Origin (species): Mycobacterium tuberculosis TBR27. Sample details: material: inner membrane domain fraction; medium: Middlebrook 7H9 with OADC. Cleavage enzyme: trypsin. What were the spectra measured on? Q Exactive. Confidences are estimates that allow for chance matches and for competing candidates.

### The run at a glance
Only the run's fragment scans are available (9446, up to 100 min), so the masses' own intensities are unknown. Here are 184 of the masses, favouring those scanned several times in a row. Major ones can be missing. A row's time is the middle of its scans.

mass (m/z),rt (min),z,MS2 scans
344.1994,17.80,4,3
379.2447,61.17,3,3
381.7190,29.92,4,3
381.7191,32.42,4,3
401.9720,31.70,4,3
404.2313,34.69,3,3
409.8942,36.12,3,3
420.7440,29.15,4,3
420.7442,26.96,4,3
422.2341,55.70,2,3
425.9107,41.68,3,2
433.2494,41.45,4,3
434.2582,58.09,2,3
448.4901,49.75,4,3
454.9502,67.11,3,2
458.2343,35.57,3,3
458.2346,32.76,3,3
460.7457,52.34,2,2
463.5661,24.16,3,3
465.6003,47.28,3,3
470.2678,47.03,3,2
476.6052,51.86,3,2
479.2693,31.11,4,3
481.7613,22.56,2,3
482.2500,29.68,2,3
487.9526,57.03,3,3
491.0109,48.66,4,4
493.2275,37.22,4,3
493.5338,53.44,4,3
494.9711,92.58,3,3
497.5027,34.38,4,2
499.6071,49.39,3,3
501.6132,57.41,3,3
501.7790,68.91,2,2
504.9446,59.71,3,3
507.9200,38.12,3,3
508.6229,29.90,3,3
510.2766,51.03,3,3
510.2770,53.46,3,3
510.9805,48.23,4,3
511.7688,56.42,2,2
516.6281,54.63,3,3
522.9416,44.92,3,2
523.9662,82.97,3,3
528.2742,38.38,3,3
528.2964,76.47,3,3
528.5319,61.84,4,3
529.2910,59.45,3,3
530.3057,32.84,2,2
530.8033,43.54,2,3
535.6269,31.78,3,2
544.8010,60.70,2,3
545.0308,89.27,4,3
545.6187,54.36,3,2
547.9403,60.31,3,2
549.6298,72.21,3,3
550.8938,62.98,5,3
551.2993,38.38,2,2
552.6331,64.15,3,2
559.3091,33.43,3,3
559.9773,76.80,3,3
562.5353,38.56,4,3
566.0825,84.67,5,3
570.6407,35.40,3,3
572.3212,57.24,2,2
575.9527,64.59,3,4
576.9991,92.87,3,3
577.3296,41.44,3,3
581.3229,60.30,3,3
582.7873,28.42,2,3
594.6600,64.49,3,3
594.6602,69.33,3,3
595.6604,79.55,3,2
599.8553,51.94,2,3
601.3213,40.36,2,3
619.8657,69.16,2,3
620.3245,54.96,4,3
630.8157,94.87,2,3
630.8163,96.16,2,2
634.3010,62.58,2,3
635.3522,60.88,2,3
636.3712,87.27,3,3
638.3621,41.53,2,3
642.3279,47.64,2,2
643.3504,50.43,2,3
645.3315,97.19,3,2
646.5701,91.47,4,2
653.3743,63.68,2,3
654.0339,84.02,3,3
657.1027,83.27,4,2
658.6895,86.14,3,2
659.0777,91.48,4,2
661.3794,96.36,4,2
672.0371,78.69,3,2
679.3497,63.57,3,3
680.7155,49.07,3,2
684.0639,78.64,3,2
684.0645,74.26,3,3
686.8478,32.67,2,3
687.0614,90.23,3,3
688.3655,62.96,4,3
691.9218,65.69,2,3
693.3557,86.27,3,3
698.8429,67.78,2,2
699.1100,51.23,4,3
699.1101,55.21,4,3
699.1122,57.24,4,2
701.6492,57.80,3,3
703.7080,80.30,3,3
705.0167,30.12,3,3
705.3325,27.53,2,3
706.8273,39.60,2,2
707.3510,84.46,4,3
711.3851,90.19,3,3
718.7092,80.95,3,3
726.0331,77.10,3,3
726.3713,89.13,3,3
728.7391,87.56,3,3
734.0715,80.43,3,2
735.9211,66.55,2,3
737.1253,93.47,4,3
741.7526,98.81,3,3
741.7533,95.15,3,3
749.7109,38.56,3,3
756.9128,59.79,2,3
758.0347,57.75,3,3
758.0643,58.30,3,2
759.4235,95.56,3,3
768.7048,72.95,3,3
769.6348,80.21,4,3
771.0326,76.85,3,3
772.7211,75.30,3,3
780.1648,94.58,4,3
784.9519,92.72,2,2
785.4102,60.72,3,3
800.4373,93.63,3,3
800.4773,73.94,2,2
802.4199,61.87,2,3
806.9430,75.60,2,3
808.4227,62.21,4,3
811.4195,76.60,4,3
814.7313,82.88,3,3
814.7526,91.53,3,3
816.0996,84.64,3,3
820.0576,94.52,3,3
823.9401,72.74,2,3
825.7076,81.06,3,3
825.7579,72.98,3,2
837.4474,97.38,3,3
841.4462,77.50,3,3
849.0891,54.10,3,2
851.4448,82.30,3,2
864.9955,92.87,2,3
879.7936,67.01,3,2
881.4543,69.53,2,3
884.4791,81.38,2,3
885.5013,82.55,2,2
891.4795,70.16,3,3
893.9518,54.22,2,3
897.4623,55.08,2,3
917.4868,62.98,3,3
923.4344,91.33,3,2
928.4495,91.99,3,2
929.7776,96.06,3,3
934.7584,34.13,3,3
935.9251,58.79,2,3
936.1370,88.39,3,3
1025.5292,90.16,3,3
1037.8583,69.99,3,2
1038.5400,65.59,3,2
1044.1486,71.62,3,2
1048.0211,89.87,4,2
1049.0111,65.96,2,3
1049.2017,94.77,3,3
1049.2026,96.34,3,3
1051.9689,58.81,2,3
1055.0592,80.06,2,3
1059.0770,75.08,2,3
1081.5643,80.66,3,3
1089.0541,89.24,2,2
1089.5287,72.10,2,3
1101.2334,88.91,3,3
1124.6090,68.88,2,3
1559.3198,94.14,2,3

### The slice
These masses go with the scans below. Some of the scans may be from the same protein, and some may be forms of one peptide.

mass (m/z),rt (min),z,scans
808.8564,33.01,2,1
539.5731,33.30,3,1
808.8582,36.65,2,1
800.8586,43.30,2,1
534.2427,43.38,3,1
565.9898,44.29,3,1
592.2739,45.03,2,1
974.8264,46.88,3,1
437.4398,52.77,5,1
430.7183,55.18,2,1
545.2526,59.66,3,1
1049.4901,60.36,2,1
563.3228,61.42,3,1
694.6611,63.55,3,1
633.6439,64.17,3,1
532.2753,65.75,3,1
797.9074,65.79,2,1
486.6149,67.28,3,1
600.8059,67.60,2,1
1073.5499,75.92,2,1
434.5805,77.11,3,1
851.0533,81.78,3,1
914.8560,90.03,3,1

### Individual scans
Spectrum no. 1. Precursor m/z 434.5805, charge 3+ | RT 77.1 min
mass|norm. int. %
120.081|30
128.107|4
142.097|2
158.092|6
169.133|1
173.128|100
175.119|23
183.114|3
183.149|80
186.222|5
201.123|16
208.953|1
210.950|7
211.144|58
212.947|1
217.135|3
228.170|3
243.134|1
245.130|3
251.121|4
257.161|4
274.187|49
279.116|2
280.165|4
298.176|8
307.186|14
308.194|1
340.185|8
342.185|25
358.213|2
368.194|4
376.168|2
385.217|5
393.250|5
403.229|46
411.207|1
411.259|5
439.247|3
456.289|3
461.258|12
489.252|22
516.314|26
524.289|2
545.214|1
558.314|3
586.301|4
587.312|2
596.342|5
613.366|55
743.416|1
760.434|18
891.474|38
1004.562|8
Matched peaks:
mz,ion
175.12,y1
274.19,y2
403.23,y3
516.31,y4
613.37,y5
307.19,y5^2
760.43,y6
891.47,y7
1004.56,y8
201.12,b2
298.18,b3
411.26,b4
158.09,y1-NH3
257.16,y2-NH3
385.22,y3-H2O
596.34,y5-NH3
183.11,b2-H2O
280.17,b3-H2O
393.25,b4-H2O
524.29,b5-H2O
173.13,a2
183.15,internal LP-CO
211.14,internal LP
217.14,internal IM-CO
243.13,internal IE
245.13,internal IM
251.12,internal MF-CO
279.12,internal MF
340.19,internal PIE
342.19,internal PIM
358.21,internal FPI
376.17,internal MFP
489.25,internal PIMF
586.30,internal PIMFP
120.08,imm. F
587.31,internal PIMFP+i
Best hit: SLPIMFPIEVR
Confidence: confident, 99%
Source protein: L-gulono-1,4-lactone dehydrogenase (Rv1771, P9WIT3)

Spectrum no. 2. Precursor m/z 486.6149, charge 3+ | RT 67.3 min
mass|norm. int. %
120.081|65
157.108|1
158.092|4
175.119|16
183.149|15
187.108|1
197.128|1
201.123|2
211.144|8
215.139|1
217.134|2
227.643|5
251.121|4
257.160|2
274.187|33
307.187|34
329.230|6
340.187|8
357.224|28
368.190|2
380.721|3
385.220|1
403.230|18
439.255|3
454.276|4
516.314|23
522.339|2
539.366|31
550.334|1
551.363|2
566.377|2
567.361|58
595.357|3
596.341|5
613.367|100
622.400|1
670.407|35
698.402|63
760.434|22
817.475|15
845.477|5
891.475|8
Relative to scan 1, this peptide measures about 156.10 Da heavier. Shared peaks include that scan's y1, y2, y3, y4, y5, y5^2, y6 and y7. Moved by the same mass: scan 1's b2 to 357.22 (b3 here), b3 to 454.28 (b4 here), b4 to 567.36 (b5 here).
Matched peaks:
mz,ion
175.12,y1
274.19,y2
403.23,y3
516.31,y4
613.37,y5
307.19,y5^2
760.43,y6
380.72,y6^2
891.48,y7
357.22,b3
454.28,b4
227.64,b4^2
567.36,b5
698.40,b6
845.48,b7
157.11,y1-H2O
158.09,y1-NH3
257.16,y2-NH3
385.22,y3-H2O
595.36,y5-H2O
596.34,y5-NH3
550.33,b5-NH3
329.23,a3
539.37,a5
670.41,a6
817.48,a7
183.15,internal LP-CO
201.12,internal SL
211.14,internal LP
340.19,internal PIE
439.26,internal PIEV
120.08,imm. F
Best hit: RSLPIMFPIEVR
Confidence: confident, 99%
Source protein: L-gulono-1,4-lactone dehydrogenase (Rv1771, P9WIT3)

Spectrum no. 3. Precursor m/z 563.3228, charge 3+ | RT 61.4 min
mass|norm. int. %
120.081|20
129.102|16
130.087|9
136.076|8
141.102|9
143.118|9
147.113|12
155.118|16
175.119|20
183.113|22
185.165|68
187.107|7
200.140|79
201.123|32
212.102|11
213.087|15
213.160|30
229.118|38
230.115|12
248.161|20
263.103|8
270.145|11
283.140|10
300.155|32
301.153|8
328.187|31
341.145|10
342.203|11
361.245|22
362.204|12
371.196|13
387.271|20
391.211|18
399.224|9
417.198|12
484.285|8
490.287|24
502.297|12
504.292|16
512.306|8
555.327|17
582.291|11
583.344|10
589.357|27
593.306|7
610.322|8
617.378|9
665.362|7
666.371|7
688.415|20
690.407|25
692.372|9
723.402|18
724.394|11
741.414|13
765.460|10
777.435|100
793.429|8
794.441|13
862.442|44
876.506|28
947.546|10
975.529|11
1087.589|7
Matched peaks:
mz,ion
147.11,y1
248.16,y2
361.25,y3
490.29,y4
589.36,y5
690.41,y6
777.44,y7
876.51,y8
947.55,y9
213.16,b2
328.19,b3
512.31,b5
583.34,b6
741.41,b8
129.10,y1-H2O
130.09,y1-NH3
723.40,b8-H2O
794.44,b9-H2O
185.17,a2
183.11,internal TV-H2O
187.11,internal VS
201.12,internal TV
212.10,internal AGT-H2O
229.12,internal LD
230.12,internal AGT
300.16,internal DLA
301.15,internal AAGT
342.20,internal LDL
371.20,internal DLAA
417.20,internal STVE
724.39,b8-H2O+i
Best hit: VLDLAAGTAVSTVELTK
Confidence: confident, 99%
Source protein: Demethylmenaquinone methyltransferase (menG, P9WFR3)

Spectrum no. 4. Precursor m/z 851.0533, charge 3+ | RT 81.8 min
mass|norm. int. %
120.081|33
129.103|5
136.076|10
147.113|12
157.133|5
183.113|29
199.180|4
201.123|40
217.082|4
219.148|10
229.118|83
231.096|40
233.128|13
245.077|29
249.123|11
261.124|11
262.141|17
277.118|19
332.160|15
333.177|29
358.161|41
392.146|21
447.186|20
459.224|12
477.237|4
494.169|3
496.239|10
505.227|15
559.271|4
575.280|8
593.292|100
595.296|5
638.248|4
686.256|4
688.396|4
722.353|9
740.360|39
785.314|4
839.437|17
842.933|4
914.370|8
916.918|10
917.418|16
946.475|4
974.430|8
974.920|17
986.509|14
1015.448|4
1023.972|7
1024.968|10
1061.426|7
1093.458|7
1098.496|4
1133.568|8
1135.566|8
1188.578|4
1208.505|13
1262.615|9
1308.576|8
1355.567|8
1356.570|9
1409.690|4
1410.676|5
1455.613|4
Matched peaks:
mz,ion
147.11,y1
262.14,y2
333.18,y3
496.24,y4
593.29,y5
740.36,y6
839.44,y7
1133.57,y9
1262.62,y10
916.92,y15^2
974.43,y16^2
1023.97,y17^2
229.12,b2
358.16,b3
505.23,b4
129.10,y1-H2O
575.28,y5-H2O
722.35,y6-H2O
1015.45,y17-NH3^2
201.12,a2
477.24,a4
217.08,internal DE-CO
233.13,internal PY-CO
245.08,internal DE
249.12,internal EF-CO
261.12,internal PY
277.12,internal EF
332.16,internal PYA
392.15,internal DEF
447.19,internal PYAD
120.08,imm. F
136.08,imm. Y
917.42,y15^2+i
974.92,y16^2+i
Best hit: LDEFVDGNDHFEFFVFPYADK
Confidence: confident, 99%
Source protein: L-gulono-1,4-lactone dehydrogenase (Rv1771, P9WIT3)

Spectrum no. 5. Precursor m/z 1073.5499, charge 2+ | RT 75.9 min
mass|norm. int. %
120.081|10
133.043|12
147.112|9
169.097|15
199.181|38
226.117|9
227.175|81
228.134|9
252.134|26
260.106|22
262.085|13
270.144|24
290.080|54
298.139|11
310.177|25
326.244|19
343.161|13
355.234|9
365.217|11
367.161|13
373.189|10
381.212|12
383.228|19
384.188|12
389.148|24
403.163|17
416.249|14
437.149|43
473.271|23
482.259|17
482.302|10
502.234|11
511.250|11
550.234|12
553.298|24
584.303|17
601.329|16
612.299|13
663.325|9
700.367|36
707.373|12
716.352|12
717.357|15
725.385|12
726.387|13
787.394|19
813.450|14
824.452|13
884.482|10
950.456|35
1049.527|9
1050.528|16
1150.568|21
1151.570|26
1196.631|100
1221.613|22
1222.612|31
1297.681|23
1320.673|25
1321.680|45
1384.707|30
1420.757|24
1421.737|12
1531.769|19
Matched peaks:
mz,ion
147.11,y1
310.18,y2
381.21,y3
482.26,y4
553.30,y5
700.37,y6
813.45,y7
884.48,y8
1196.63,y11
1297.68,y12
1384.71,y13
1531.77,y14
227.18,b2
326.24,b3
950.46,b8
199.18,a2
373.19,internal LVC[+57.0215]
384.19,internal PTNA
389.15,internal VC[+57.0215]E
437.15,internal C[+57.0215]EF
502.23,internal LVC[+57.0215]E
120.08,imm. F
133.04,imm. C(cam)
Best hit: LLVC[+57.0215]EFSTPTNALFATAYK
Confidence: confident, 99%
Source protein: Demethylmenaquinone methyltransferase (menG, P9WFR3)

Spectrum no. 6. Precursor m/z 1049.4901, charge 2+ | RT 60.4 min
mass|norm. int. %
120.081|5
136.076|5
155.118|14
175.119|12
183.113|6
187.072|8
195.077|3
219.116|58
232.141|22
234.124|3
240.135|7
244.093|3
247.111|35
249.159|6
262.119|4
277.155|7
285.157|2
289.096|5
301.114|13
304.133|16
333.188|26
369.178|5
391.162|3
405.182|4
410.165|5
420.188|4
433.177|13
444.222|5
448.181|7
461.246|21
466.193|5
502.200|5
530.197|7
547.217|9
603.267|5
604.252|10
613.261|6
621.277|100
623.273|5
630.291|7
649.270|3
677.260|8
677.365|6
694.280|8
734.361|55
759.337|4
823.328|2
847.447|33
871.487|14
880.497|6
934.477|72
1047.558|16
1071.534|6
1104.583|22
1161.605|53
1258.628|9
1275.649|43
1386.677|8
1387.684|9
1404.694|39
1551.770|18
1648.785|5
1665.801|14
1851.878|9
Matched peaks:
mz,ion
175.12,y1
232.14,y2
333.19,y3
461.25,y4
621.28,y5
734.36,y6
847.45,y7
934.48,y8
1047.56,y9
1104.58,y10
1161.61,y11
1275.65,y12
1404.69,y13
1551.77,y14
1665.80,y15
1851.88,y17
247.11,b2
304.13,b3
433.18,b4
547.22,b5
694.28,b6
823.33,b7
444.22,y4-NH3
603.27,y5-H2O
604.25,y5-NH3
1258.63,y12-NH3
1386.68,y13-H2O
1648.79,y15-NH3
183.11,b2-CH4SO
240.14,b3-CH4SO
369.18,b4-CH4SO
530.20,b5-NH3
630.29,b6-CH4SO
677.26,b6-NH3
759.34,b7-CH4SO
219.12,a2
405.18,a4
187.07,internal GE
234.12,internal NF-CO
244.09,internal EN
262.12,internal NF
289.10,internal C[+57.0215]Q
301.11,internal GEN
391.16,internal ENF
448.18,internal GENF
120.08,imm. F
1387.68,y13-H2O+i
Best hit: M[+15.9949]VGENFENGGLSLIC[+57.0215]QTGR
Confidence: confident, 99%
Source protein: L-gulono-1,4-lactone dehydrogenase (Rv1771, P9WIT3)

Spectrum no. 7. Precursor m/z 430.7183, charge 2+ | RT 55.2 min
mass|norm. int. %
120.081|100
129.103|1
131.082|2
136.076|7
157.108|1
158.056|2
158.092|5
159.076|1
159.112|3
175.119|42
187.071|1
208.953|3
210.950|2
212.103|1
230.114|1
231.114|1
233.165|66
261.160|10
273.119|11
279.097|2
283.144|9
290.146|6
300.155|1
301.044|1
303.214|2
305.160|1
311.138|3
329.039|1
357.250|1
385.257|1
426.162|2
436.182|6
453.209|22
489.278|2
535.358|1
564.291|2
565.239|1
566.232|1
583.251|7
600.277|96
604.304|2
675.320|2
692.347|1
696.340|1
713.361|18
Matched peaks:
mz,ion
175.12,y1
157.11,y1-H2O
158.09,y1-NH3
Best hit: [+42.0106]-M[+15.9949]APAIGSR
Confidence: possible, 60%
Source protein: Uncharacterized protein (ERS007739_03329, A0A916LDD3), if the peptide is right

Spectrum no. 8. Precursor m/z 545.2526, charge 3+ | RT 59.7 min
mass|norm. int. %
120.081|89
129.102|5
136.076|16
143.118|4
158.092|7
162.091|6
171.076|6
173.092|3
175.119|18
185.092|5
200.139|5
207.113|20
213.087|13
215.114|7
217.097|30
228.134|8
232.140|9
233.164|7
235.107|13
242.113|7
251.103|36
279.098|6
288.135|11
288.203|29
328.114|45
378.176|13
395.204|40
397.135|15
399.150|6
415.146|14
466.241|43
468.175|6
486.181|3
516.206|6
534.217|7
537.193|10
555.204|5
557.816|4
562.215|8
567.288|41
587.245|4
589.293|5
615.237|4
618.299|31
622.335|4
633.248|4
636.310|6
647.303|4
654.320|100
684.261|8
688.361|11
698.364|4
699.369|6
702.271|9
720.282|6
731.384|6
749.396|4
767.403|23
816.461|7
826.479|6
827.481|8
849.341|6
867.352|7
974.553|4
Matched peaks:
mz,ion
175.12,y1
232.14,y2
395.20,y3
466.24,y4
567.29,y5
654.32,y6
767.40,y7
235.11,b2
633.25,b6
720.28,b7
867.35,b8
158.09,y1-NH3
215.11,y2-NH3
378.18,y3-NH3
636.31,y6-H2O
749.40,y7-H2O
217.10,b2-H2O
288.14,b3-H2O
615.24,b6-H2O
702.27,b7-H2O
849.34,b8-H2O
207.11,a2
173.09,internal TA
185.09,internal PD-CO
213.09,internal PD
328.11,internal PDD
399.15,internal APDD
415.15,internal PDDS
562.22,internal PDDSF
120.08,imm. F
136.08,imm. Y
Best hit: FSAPDDSFLSTAYGR
Confidence: confident, 99%
Source protein: L-gulono-1,4-lactone dehydrogenase (Rv1771, P9WIT3)

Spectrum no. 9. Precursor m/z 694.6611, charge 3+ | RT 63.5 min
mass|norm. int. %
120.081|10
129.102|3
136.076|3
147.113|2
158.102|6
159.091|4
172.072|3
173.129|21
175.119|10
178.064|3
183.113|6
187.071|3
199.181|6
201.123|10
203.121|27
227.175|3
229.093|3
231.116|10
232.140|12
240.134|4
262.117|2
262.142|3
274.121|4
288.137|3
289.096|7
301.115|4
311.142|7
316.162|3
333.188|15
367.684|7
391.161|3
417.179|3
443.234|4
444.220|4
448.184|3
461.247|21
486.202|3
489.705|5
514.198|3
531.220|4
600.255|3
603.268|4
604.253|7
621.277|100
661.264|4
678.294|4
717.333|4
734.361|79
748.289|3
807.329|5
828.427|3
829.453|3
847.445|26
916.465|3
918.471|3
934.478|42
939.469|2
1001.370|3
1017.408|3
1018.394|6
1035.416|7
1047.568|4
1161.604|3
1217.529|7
Relative to scan 6, this peptide measures about 16.00 Da lighter. Recurring here: scan 6's y3, y4, y5, y6, y7, y8, y9 and y11. Shifted by that mass: that scan's b3 to 288.14, b4 to 417.18, b5 to 531.22, b7 to 807.33.
Matched peaks:
mz,ion
175.12,y1
232.14,y2
333.19,y3
461.25,y4
621.28,y5
311.14,y5^2
734.36,y6
367.68,y6^2
847.45,y7
934.48,y8
1047.57,y9
1161.60,y11
231.12,b2
288.14,b3
417.18,b4
531.22,b5
678.29,b6
807.33,b7
1035.42,b10
316.16,y3-NH3
443.23,y4-H2O
444.22,y4-NH3
603.27,y5-H2O
604.25,y5-NH3
717.33,y6-NH3
916.47,y8-H2O
514.20,b5-NH3
661.26,b6-NH3
1017.41,b10-H2O
1018.39,b10-NH3
1217.53,b12-H2O
203.12,a2
172.07,internal NG
173.13,internal LS-CO
183.11,internal LS-H2O
187.07,internal GE
199.18,internal LI-CO
201.12,internal LS
227.18,internal LI
229.09,internal NGG
262.12,internal NF
274.12,internal IC[+57.0215]
289.10,internal C[+57.0215]Q
301.12,internal GEN
391.16,internal ENF
448.18,internal GENF
120.08,imm. F
Best hit: MVGENFENGGLSLIC[+57.0215]QTGR
Confidence: confident, 99%
Source protein: L-gulono-1,4-lactone dehydrogenase (Rv1771, P9WIT3)

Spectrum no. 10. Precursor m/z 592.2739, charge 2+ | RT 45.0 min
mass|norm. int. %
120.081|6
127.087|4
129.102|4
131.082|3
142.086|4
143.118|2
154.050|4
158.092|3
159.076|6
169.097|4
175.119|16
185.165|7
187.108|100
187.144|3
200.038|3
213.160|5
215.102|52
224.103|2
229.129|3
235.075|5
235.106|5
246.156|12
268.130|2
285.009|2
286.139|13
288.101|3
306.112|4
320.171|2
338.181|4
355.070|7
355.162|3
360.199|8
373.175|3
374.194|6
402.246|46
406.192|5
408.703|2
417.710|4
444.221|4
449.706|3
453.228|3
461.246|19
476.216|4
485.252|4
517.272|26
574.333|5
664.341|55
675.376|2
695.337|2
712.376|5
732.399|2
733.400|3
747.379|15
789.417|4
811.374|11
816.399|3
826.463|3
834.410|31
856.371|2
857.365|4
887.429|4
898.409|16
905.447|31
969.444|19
Matched peaks:
mz,ion
175.12,y1
246.16,y2
402.25,y4
517.27,y5
664.34,y6
811.37,y7
406.19,y7^2
898.41,y8
449.71,y8^2
969.44,y9
215.10,b2
286.14,b3
373.18,b4
158.09,y1-NH3
229.13,y2-NH3
747.38,y7-CH4SO
374.19,y7-CH4SO^2
834.41,y8-CH4SO
417.71,y8-CH4SO^2
905.45,y9-CH4SO
476.22,y9-H2O^2
268.13,b3-H2O
355.16,b4-H2O
187.11,a2
131.08,internal AS-CO
159.08,internal AS
235.08,internal SM[+15.9949]
288.10,internal ASM[+15.9949]-H2O
306.11,internal ASM[+15.9949]
120.08,imm. F
Best hit: DVASM[+15.9949]FDGVAR
Confidence: confident, 99%
Source protein: Demethylmenaquinone methyltransferase (menG, P9WFR3)
Probable second peptide in the scan: VTHFVAGIGTGGTITGAGR/3 at m/z 591.32, with b3 338.18, y4 360.20, y5 461.25, b4 485.25, y6 574.33, y7 675.38, b7 712.38, y8 732.40, y9 789.42

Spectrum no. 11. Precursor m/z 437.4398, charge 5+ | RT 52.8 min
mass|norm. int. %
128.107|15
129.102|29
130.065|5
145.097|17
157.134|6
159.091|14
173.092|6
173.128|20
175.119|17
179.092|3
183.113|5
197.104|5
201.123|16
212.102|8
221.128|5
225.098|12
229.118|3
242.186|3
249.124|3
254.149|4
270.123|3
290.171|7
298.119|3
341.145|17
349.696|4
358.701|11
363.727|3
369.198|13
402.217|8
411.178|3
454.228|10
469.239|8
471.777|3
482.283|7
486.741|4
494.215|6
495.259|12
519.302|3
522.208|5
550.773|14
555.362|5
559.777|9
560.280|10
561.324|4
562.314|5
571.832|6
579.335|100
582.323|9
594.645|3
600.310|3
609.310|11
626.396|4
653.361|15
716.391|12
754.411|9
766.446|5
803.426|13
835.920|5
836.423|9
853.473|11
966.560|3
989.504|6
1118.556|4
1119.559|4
Matched peaks:
mz,ion
175.12,y1
369.20,y3
482.28,y4
579.34,y5
290.17,y5^2
716.39,y6
358.70,y6^2
803.43,y7
402.22,y7^2
989.50,y8
495.26,y8^2
1118.56,y9
559.78,y9^2
609.31,y10^2
835.92,y14^2
600.31,y15^3
201.12,b2
853.47,b8
966.56,b9
562.31,y5-NH3
486.74,y8-NH3^2
550.77,y9-H2O^2
183.11,b2-H2O
254.15,b3-H2O
173.13,a2
145.10,internal TA-CO
173.09,internal TA
197.10,internal SH-CO
212.10,internal PN
225.10,internal SH
229.12,internal VE
242.19,internal LK
341.15,internal PNE
411.18,internal WSH
454.23,internal PNEL
469.24,internal KPNE
159.09,imm. W
560.28,y9^2+i
836.42,y14^2+i
1119.56,y9+i
Best hit: VTALKPNELVEWSHPLGHR
Confidence: confident, 99%
Source protein: Uncharacterized protein Rv0088 (Rv0088, P9WM73)

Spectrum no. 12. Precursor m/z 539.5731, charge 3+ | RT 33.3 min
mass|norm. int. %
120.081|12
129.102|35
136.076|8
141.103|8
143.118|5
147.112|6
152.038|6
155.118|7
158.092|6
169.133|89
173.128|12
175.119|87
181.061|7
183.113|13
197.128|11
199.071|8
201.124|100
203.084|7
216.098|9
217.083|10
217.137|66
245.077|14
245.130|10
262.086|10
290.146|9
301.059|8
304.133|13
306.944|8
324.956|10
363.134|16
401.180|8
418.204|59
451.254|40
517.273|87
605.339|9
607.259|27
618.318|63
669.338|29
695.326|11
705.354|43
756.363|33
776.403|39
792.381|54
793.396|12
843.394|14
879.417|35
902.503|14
Matched peaks:
mz,ion
175.12,y1
290.15,y2
418.20,y3
517.27,y4
618.32,y5
705.35,y6
792.38,y7
879.42,y8
245.13,b2
607.26,b5
158.09,y1-NH3
401.18,y3-NH3
217.14,a2
173.13,internal TV-CO
183.11,internal TV-H2O
201.12,internal TV
216.10,internal TN
262.09,internal NM[+15.9949]
363.13,internal TNM[+15.9949]
793.40,y7+i
Best hit: LMTNM[+15.9949]MSSSTVQDR
Confidence: probable, 85%
Also possible: LM[+15.9949]TNMMSSSTVQDR, unlikely, 10%
Source protein: L-gulono-1,4-lactone dehydrogenase (Rv1771, P9WIT3)

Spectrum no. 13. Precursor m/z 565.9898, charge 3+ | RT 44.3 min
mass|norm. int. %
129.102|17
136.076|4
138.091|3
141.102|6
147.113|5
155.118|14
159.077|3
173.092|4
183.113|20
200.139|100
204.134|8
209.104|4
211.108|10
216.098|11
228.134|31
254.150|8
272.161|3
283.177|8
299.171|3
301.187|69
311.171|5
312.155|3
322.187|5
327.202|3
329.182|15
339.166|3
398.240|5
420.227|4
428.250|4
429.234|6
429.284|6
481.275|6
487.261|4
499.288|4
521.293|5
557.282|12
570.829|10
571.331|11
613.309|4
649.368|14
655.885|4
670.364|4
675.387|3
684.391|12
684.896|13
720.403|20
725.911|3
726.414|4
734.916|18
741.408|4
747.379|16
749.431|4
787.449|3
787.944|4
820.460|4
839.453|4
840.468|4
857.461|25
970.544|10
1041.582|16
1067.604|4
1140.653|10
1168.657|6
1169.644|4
Matched peaks:
mz,ion
147.11,y1
204.13,y2
301.19,y3
429.28,y4
649.37,y6
720.40,y7
857.46,y8
429.23,y8^2
970.54,y9
1041.58,y10
521.29,y10^2
1140.65,y11
570.83,y11^2
655.89,y13^2
684.39,y14^2
734.92,y15^2
228.13,b2
329.18,b3
726.41,b8
129.10,y1-H2O
283.18,y3-H2O
725.91,y15-H2O^2
211.11,b2-NH3
311.17,b3-H2O
312.16,b3-NH3
200.14,a2
159.08,internal TG
209.10,internal HA
216.10,internal TGG
254.15,internal LTG-H2O
272.16,internal LTG
322.19,internal ALH
327.20,internal GGIV
420.23,internal AGYK
136.08,imm. Y
571.33,y11^2+i
684.90,y14^2+i
Best hit: NLTGGIVALHAGYKPGK
Confidence: confident, 99%
Source protein: Demethylmenaquinone methyltransferase (menG, P9WFR3)

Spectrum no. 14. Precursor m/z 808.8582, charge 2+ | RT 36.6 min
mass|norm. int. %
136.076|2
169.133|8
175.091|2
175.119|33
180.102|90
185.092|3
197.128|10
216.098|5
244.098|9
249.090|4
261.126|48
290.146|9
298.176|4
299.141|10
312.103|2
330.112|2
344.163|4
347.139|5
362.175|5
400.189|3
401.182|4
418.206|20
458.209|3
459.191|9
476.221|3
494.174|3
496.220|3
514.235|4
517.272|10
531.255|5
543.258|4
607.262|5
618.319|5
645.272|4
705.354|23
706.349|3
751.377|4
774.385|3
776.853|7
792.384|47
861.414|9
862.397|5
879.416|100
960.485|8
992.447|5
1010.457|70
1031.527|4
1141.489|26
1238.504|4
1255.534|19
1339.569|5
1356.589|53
The same neutral mass as scan 12, at another charge, but 3 min later. A modification may sit on another residue here, which would move the fragments between the two sites. Recurring here: that scan's y1, y2, y3, y4, y5, y6, y7 and y8.
Matched peaks:
mz,ion
175.12,y1
290.15,y2
418.21,y3
517.27,y4
618.32,y5
705.35,y6
792.38,y7
879.42,y8
1010.46,y9
1141.49,y10
1255.53,y11
1356.59,y12
261.13,b2
362.18,b3
476.22,b4
607.26,b5
400.19,y3-H2O
401.18,y3-NH3
861.41,y8-H2O
862.40,y8-NH3
992.45,y9-H2O
1238.50,y11-NH3
1339.57,y12-NH3
197.13,b2-CH4SO
298.18,b3-CH4SO
344.16,b3-H2O
458.21,b4-H2O
459.19,b4-NH3
543.26,b5-CH4SO
776.85,precursor-CH4SO^2
216.10,internal TN
249.09,internal M[+15.9949]T
347.14,internal TNM
494.17,internal M[+15.9949]TNM
706.35,y6+i
Best hit: LM[+15.9949]TNMMSSSTVQDR
Confidence: confident, 99%
Source protein: L-gulono-1,4-lactone dehydrogenase (Rv1771, P9WIT3)

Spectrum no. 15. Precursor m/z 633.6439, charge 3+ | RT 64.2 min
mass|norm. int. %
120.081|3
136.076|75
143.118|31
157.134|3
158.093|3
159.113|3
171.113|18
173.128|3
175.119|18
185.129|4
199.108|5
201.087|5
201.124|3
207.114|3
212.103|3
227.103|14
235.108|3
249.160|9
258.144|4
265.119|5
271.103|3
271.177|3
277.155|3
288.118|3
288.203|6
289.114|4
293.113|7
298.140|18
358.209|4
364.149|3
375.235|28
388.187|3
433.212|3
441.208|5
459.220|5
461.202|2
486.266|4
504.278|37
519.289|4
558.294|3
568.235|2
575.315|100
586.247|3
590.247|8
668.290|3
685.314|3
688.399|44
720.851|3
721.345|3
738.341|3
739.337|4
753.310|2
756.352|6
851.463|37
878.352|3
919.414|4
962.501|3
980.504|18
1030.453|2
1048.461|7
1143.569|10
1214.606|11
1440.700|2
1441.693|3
Matched peaks:
mz,ion
175.12,y1
288.20,y2
375.24,y3
504.28,y4
575.32,y5
688.40,y6
851.46,y7
980.50,y8
1143.57,y9
1214.61,y10
1440.70,y12
720.85,y12^2
171.11,b2
258.14,b3
459.22,b5
685.31,b7
756.35,b8
919.41,b9
1048.46,b10
158.09,y1-NH3
271.18,y2-NH3
358.21,y3-NH3
486.27,y4-H2O
558.29,y5-NH3
962.50,y8-H2O
441.21,b5-H2O
668.29,b7-NH3
738.34,b8-H2O
1030.45,b10-H2O
143.12,a2
157.13,internal LA-CO
173.13,internal SI-CO
185.13,internal LA
199.11,internal PE-CO
201.09,internal EA
201.12,internal SI
207.11,internal AY-CO
212.10,internal NP
227.10,internal PE
235.11,internal AY
249.16,internal YL-CO
265.12,internal YE-CO
271.10,internal SSN-H2O
277.16,internal YL
288.12,internal AES
289.11,internal SSN
293.11,internal YE
298.14,internal PEA
364.15,internal EAY
388.19,internal VSSN
461.20,internal PEAY
590.25,internal PEAYE
753.31,internal PEAYEY
136.08,imm. Y
721.35,y12^2+i
1441.69,y12+i
Best hit: AVSSNPEAYEYLAESIR
Confidence: confident, 99%
Source protein: Demethylmenaquinone methyltransferase (menG, P9WFR3)

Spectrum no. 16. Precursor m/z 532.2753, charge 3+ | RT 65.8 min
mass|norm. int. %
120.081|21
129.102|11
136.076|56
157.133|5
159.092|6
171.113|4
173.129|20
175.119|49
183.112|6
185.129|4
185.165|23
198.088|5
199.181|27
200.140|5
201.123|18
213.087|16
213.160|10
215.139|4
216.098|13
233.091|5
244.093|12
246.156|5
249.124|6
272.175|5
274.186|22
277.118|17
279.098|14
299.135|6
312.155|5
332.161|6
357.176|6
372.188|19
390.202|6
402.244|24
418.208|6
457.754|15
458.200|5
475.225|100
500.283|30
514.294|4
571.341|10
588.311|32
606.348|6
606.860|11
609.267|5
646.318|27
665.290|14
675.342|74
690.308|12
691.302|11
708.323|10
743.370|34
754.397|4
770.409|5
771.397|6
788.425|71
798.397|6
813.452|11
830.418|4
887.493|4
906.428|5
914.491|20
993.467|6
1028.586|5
Matched peaks:
mz,ion
175.12,y1
418.21,y3
475.23,y4
588.31,y5
675.34,y6
788.43,y7
887.49,y8
279.10,b2
708.32,b6
458.20,y4-NH3
770.41,y7-H2O
771.40,y7-NH3
690.31,b6-H2O
171.11,internal LG
173.13,internal TV-CO
183.11,internal TV-H2O
185.17,internal VL-CO
198.09,internal TN-H2O
201.12,internal TV
213.16,internal VL
215.14,internal LT
216.10,internal TN
244.09,internal QD
136.08,imm. Y
691.30,b6-H2O+i
Best hit: YDLTNTVLSLGQDR
Confidence: confident, 99%
Source protein: Demethylmenaquinone methyltransferase (menG, P9WFR3)

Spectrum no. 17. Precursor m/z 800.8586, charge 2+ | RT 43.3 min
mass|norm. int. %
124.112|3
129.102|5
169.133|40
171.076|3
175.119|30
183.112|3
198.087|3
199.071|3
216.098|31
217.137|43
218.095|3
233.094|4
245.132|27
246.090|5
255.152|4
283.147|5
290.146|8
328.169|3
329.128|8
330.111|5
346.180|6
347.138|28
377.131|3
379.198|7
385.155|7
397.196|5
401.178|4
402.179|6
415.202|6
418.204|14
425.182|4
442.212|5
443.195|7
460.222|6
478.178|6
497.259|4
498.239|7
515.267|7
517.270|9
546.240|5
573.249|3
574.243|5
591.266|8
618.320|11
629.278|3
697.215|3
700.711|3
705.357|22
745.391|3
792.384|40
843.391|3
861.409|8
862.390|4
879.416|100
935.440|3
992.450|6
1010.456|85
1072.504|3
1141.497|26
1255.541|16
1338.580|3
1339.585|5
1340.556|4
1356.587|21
Relative to scan 12, this peptide measures about 15.99 Da lighter. The peaks in common include scan 12's y1, y2, y3, y4, y5, y6, y7 and y8. Shifted by that mass: that scan's b5 to 591.27.
Matched peaks:
mz,ion
175.12,y1
290.15,y2
418.20,y3
517.27,y4
618.32,y5
705.36,y6
792.38,y7
879.42,y8
1010.46,y9
1141.50,y10
1255.54,y11
1356.59,y12
245.13,b2
346.18,b3
460.22,b4
591.27,b5
401.18,y3-NH3
861.41,y8-H2O
862.39,y8-NH3
992.45,y9-H2O
1338.58,y12-H2O
328.17,b3-H2O
442.21,b4-H2O
443.20,b4-NH3
573.25,b5-H2O
217.14,a2
198.09,internal TN-H2O
216.10,internal TN
218.10,internal NM-CO
233.09,internal MT
246.09,internal NM
329.13,internal MTN-H2O
347.14,internal MTN
377.13,internal NMM
478.18,internal MTNM
Best hit: LMTNMMSSSTVQDR
Confidence: confident, 99%
Source protein: L-gulono-1,4-lactone dehydrogenase (Rv1771, P9WIT3)

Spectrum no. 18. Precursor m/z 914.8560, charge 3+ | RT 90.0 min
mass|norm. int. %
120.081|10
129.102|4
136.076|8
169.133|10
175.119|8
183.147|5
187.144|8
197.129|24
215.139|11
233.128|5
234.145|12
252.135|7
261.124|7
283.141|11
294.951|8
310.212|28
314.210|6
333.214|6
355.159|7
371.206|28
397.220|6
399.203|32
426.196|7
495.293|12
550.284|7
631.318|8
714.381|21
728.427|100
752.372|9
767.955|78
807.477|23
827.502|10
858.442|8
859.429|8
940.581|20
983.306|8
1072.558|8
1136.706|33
Matched peaks:
mz,ion
234.15,y2
333.21,y3
728.43,y7
827.50,y8
940.58,y9
1136.71,y11
767.96,y15^2
215.14,b2
314.21,b3
129.10,y1-H2O
197.13,b2-H2O
187.14,a2
233.13,internal PY-CO
252.14,internal PPG
261.12,internal PY
283.14,internal PGQ
310.21,internal PVL
399.20,internal PPGF
495.29,internal PGQLV
120.08,imm. F
136.08,imm. Y
Best hit: TLVSTTFVVPYPPGFPVLVPGQLVSK
Confidence: probable, 90%
Source protein: Amino acid decarboxylase (adiA, A0A045K0S8)

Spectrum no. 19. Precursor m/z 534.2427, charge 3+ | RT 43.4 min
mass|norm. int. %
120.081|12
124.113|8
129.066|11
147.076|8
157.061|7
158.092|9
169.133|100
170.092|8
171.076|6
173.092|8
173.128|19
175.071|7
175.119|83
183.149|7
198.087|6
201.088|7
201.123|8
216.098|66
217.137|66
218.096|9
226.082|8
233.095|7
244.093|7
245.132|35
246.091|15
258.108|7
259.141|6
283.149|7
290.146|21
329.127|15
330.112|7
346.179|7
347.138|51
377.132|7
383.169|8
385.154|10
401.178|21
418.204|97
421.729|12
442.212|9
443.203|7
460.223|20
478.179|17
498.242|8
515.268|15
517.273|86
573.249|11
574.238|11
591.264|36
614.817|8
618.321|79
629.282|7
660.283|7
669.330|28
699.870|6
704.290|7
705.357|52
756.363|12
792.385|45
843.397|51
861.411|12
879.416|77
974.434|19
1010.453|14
Same neutral mass as scan 17, at another charge and at about the same time. Recurring here: scan 17's y2, y3, y4, y5, y6, y7, y8 and y9.
Matched peaks:
mz,ion
175.12,y1
290.15,y2
418.20,y3
517.27,y4
259.14,y4^2
618.32,y5
705.36,y6
792.39,y7
879.42,y8
1010.45,y9
245.13,b2
346.18,b3
460.22,b4
591.26,b5
158.09,y1-NH3
401.18,y3-NH3
861.41,y8-H2O
442.21,b4-H2O
573.25,b5-H2O
574.24,b5-NH3
704.29,b6-H2O
217.14,a2
147.08,internal SS-CO
157.06,internal SS-H2O
173.13,internal TV-CO
175.07,internal SS
198.09,internal TN-H2O
201.12,internal TV
216.10,internal TN
218.10,internal NM-CO
233.10,internal MT
244.09,internal QD
246.09,internal NM
329.13,internal MTN-H2O
347.14,internal MTN
377.13,internal NMM
478.18,internal MTNM
Best hit: LMTNMMSSSTVQDR
Confidence: confident, 99%
Source protein: L-gulono-1,4-lactone dehydrogenase (Rv1771, P9WIT3)

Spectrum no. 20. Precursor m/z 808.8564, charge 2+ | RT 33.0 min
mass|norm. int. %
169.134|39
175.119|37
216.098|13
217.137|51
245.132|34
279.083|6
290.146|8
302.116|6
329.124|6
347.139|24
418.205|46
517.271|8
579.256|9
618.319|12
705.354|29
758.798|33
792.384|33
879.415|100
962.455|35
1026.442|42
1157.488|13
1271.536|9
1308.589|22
The same neutral mass as scan 12, at another charge and at about the same time. A modification may sit on another residue here, which would move the fragments between the two sites. The peaks in common include that scan's y1, y2, y3, y4, y5, y6, y7 and y8.
Matched peaks:
mz,ion
175.12,y1
290.15,y2
418.21,y3
517.27,y4
618.32,y5
705.35,y6
792.38,y7
879.42,y8
1026.44,y9
1157.49,y10
579.26,y10^2
1271.54,y11
245.13,b2
962.46,y9-CH4SO
1308.59,y12-CH4SO
217.14,a2
216.10,internal TN
279.08,internal MM[+15.9949]
329.12,internal MTN-H2O
347.14,internal MTN
Best hit: LMTNMM[+15.9949]SSSTVQDR
Confidence: confident, 98%
Source protein: L-gulono-1,4-lactone dehydrogenase (Rv1771, P9WIT3)

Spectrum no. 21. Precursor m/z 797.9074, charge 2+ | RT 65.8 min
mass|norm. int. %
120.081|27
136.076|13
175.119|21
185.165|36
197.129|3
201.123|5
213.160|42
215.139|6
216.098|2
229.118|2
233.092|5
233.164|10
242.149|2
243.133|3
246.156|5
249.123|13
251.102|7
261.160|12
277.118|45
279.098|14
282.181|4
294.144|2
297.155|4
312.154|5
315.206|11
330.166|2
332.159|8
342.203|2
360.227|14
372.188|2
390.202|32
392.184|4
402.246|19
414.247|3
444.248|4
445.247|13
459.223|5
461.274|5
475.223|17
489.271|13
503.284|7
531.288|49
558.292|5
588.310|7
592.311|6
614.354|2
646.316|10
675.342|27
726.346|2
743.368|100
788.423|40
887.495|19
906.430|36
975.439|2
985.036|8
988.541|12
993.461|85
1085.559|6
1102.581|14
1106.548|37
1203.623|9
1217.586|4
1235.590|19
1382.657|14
The same neutral mass as scan 16, at another charge and at about the same time. Shared peaks include that scan's b2, y1, y4, y5, y6, y7 and y8.
Matched peaks:
mz,ion
175.12,y1
475.22,y4
588.31,y5
675.34,y6
788.42,y7
887.50,y8
444.25,y8^2
988.54,y9
1102.58,y10
1203.62,y11
279.10,b2
392.18,b3
1085.56,y10-NH3
251.10,a2
312.15,internal DLT-H2O
330.17,internal DLT
136.08,imm. Y
Best hit: YDLTNTVLSLGQDR
Confidence: confident, 99%
Source protein: Demethylmenaquinone methyltransferase (menG, P9WFR3)

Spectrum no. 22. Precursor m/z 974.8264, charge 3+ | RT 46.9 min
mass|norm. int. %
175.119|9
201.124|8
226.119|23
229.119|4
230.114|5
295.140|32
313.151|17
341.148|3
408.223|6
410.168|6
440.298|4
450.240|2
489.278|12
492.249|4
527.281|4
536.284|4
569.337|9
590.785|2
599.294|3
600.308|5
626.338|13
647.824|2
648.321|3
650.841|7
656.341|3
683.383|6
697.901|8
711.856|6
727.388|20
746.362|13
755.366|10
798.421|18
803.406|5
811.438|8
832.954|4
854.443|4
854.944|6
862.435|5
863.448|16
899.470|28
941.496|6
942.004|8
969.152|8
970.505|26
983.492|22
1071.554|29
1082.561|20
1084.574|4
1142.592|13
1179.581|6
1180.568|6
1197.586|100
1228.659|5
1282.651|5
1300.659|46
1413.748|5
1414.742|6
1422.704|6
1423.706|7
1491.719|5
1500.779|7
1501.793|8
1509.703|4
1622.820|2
Matched peaks:
mz,ion
175.12,y1
489.28,y5
626.34,y6
727.39,y7
798.42,y8
899.47,y9
450.24,y9^2
970.51,y10
1071.55,y11
536.28,y11^2
1142.59,y12
600.31,y13^2
1300.66,y14
650.84,y14^2
1413.75,y15
1500.78,y16
863.45,y18^2
440.30,b4
569.34,b5
683.38,b6
811.44,b7
983.49,b9
492.25,b9^2
1082.56,b10
1197.59,b11
599.29,b11^2
647.82,b12^2
1422.70,b13
711.86,b13^2
755.37,b14^2
1622.82,b15
862.44,b16^2
527.28,y11-H2O^2
1282.65,y14-H2O
854.44,y18-H2O^2
854.94,y18-NH3^2
1179.58,b11-H2O
1180.57,b11-NH3
590.79,b11-NH3^2
1491.72,b14-H2O
746.36,b14-H2O^2
803.41,b15-NH3^2
969.15,precursor-NH3^3
201.12,internal SI
226.12,internal PQ
230.11,internal TGA
295.14,internal PQS-H2O
313.15,internal PQS
341.15,internal DPQ
648.32,b12^2+i
1414.74,y15+i
1423.71,b13+i
1501.79,y16+i
Best hit: RLGLENQGDVDPQSITGATATATHGTGVR
Confidence: confident, 99%
Source protein: L-gulono-1,4-lactone dehydrogenase (Rv1771, P9WIT3)

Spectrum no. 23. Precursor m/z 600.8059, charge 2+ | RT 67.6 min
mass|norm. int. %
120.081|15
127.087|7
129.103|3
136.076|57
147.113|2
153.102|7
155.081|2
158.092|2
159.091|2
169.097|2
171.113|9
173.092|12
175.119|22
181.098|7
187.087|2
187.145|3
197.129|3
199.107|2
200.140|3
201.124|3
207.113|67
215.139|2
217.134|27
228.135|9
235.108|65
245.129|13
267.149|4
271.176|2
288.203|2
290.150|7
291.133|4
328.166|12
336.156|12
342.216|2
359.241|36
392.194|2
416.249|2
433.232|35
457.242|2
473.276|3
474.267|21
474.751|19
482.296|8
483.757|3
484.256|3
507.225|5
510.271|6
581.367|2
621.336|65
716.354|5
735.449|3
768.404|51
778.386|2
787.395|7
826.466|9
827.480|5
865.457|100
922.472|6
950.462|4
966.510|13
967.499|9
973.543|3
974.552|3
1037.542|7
Matched peaks:
mz,ion
175.12,y1
288.20,y2
359.24,y3
474.27,y4
621.34,y5
768.40,y6
865.46,y7
433.23,y7^2
966.51,y8
483.76,y8^2
1037.54,y9
235.11,b2
336.16,b3
158.09,y1-NH3
271.18,y2-NH3
342.22,y3-NH3
457.24,y4-NH3
474.75,y8-H2O^2
510.27,y9-H2O^2
207.11,a2
155.08,internal AT-H2O
171.11,internal TP-CO
173.09,internal AT
181.10,internal TP-H2O
199.11,internal TP
217.13,internal PF-CO
245.13,internal PF
392.19,internal PFF
507.23,internal PFFD
120.08,imm. F
136.08,imm. Y
484.26,y8^2+i
967.50,y8+i
Best hit: YATPFFDALR
Confidence: confident, 99%
Source protein: Amino acid decarboxylase (adiA, A0A045K0S8)

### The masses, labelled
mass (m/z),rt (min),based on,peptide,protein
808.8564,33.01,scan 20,LMTNMM[+15.9949]SSSTVQDR,Rv1771
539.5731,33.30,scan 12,LMTNM[+15.9949]MSSSTVQDR (site uncertain),Rv1771
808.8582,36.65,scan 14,LM[+15.9949]TNMMSSSTVQDR,Rv1771
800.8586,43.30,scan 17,LMTNMMSSSTVQDR,Rv1771
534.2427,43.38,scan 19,LMTNMMSSSTVQDR,Rv1771
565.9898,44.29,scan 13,NLTGGIVALHAGYKPGK,menG
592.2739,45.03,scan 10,DVASM[+15.9949]FDGVAR,menG
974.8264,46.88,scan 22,RLGLENQGDVDPQSITGATATATHGTGVR,Rv1771
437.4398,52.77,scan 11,VTALKPNELVEWSHPLGHR,Rv0088
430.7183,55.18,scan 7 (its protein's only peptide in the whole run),[+42.0106]-M[+15.9949]APAIGSR (uncertain),"Uncharacterized protein (A0A916LDD3), if the peptide is right (rests on one peptide)"
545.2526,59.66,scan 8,FSAPDDSFLSTAYGR,Rv1771
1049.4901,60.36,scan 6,M[+15.9949]VGENFENGGLSLIC[+57.0215]QTGR,Rv1771
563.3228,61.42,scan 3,VLDLAAGTAVSTVELTK,menG
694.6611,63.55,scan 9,MVGENFENGGLSLIC[+57.0215]QTGR,Rv1771
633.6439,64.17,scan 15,AVSSNPEAYEYLAESIR,menG
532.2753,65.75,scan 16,YDLTNTVLSLGQDR,menG
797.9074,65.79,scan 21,YDLTNTVLSLGQDR,menG
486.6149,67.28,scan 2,RSLPIMFPIEVR,Rv1771
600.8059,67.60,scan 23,YATPFFDALR,adiA
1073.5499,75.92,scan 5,LLVC[+57.0215]EFSTPTNALFATAYK,menG
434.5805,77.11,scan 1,SLPIMFPIEVR,Rv1771
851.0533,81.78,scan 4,LDEFVDGNDHFEFFVFPYADK,Rv1771
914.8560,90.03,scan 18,TLVSTTFVVPYPPGFPVLVPGQLVSK,adiA

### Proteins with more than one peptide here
- Scans 1, 2, 4, 6, 8, 9, 12, 14, 17, 19, 20 and 22: 7 peptides of L-gulono-1,4-lactone dehydrogenase (Rv1771, P9WIT3). These scans cover residues 99-127, 198-218, 240-258, 270-283 and 322-348 of its 428 residues.
- Scans 3, 5, 10, 13, 15, 16 and 21: 6 peptides of Demethylmenaquinone methyltransferase (menG, P9WFR3). These scans cover residues 12-22, 24-37, 55-71, 143-161, 174-190 and 214-230 of its 234 residues.
- Scans 18 and 23: 2 peptides of Amino acid decarboxylase (adiA, A0A045K0S8). These scans cover residues 288-297 and 845-870 of its 947 residues.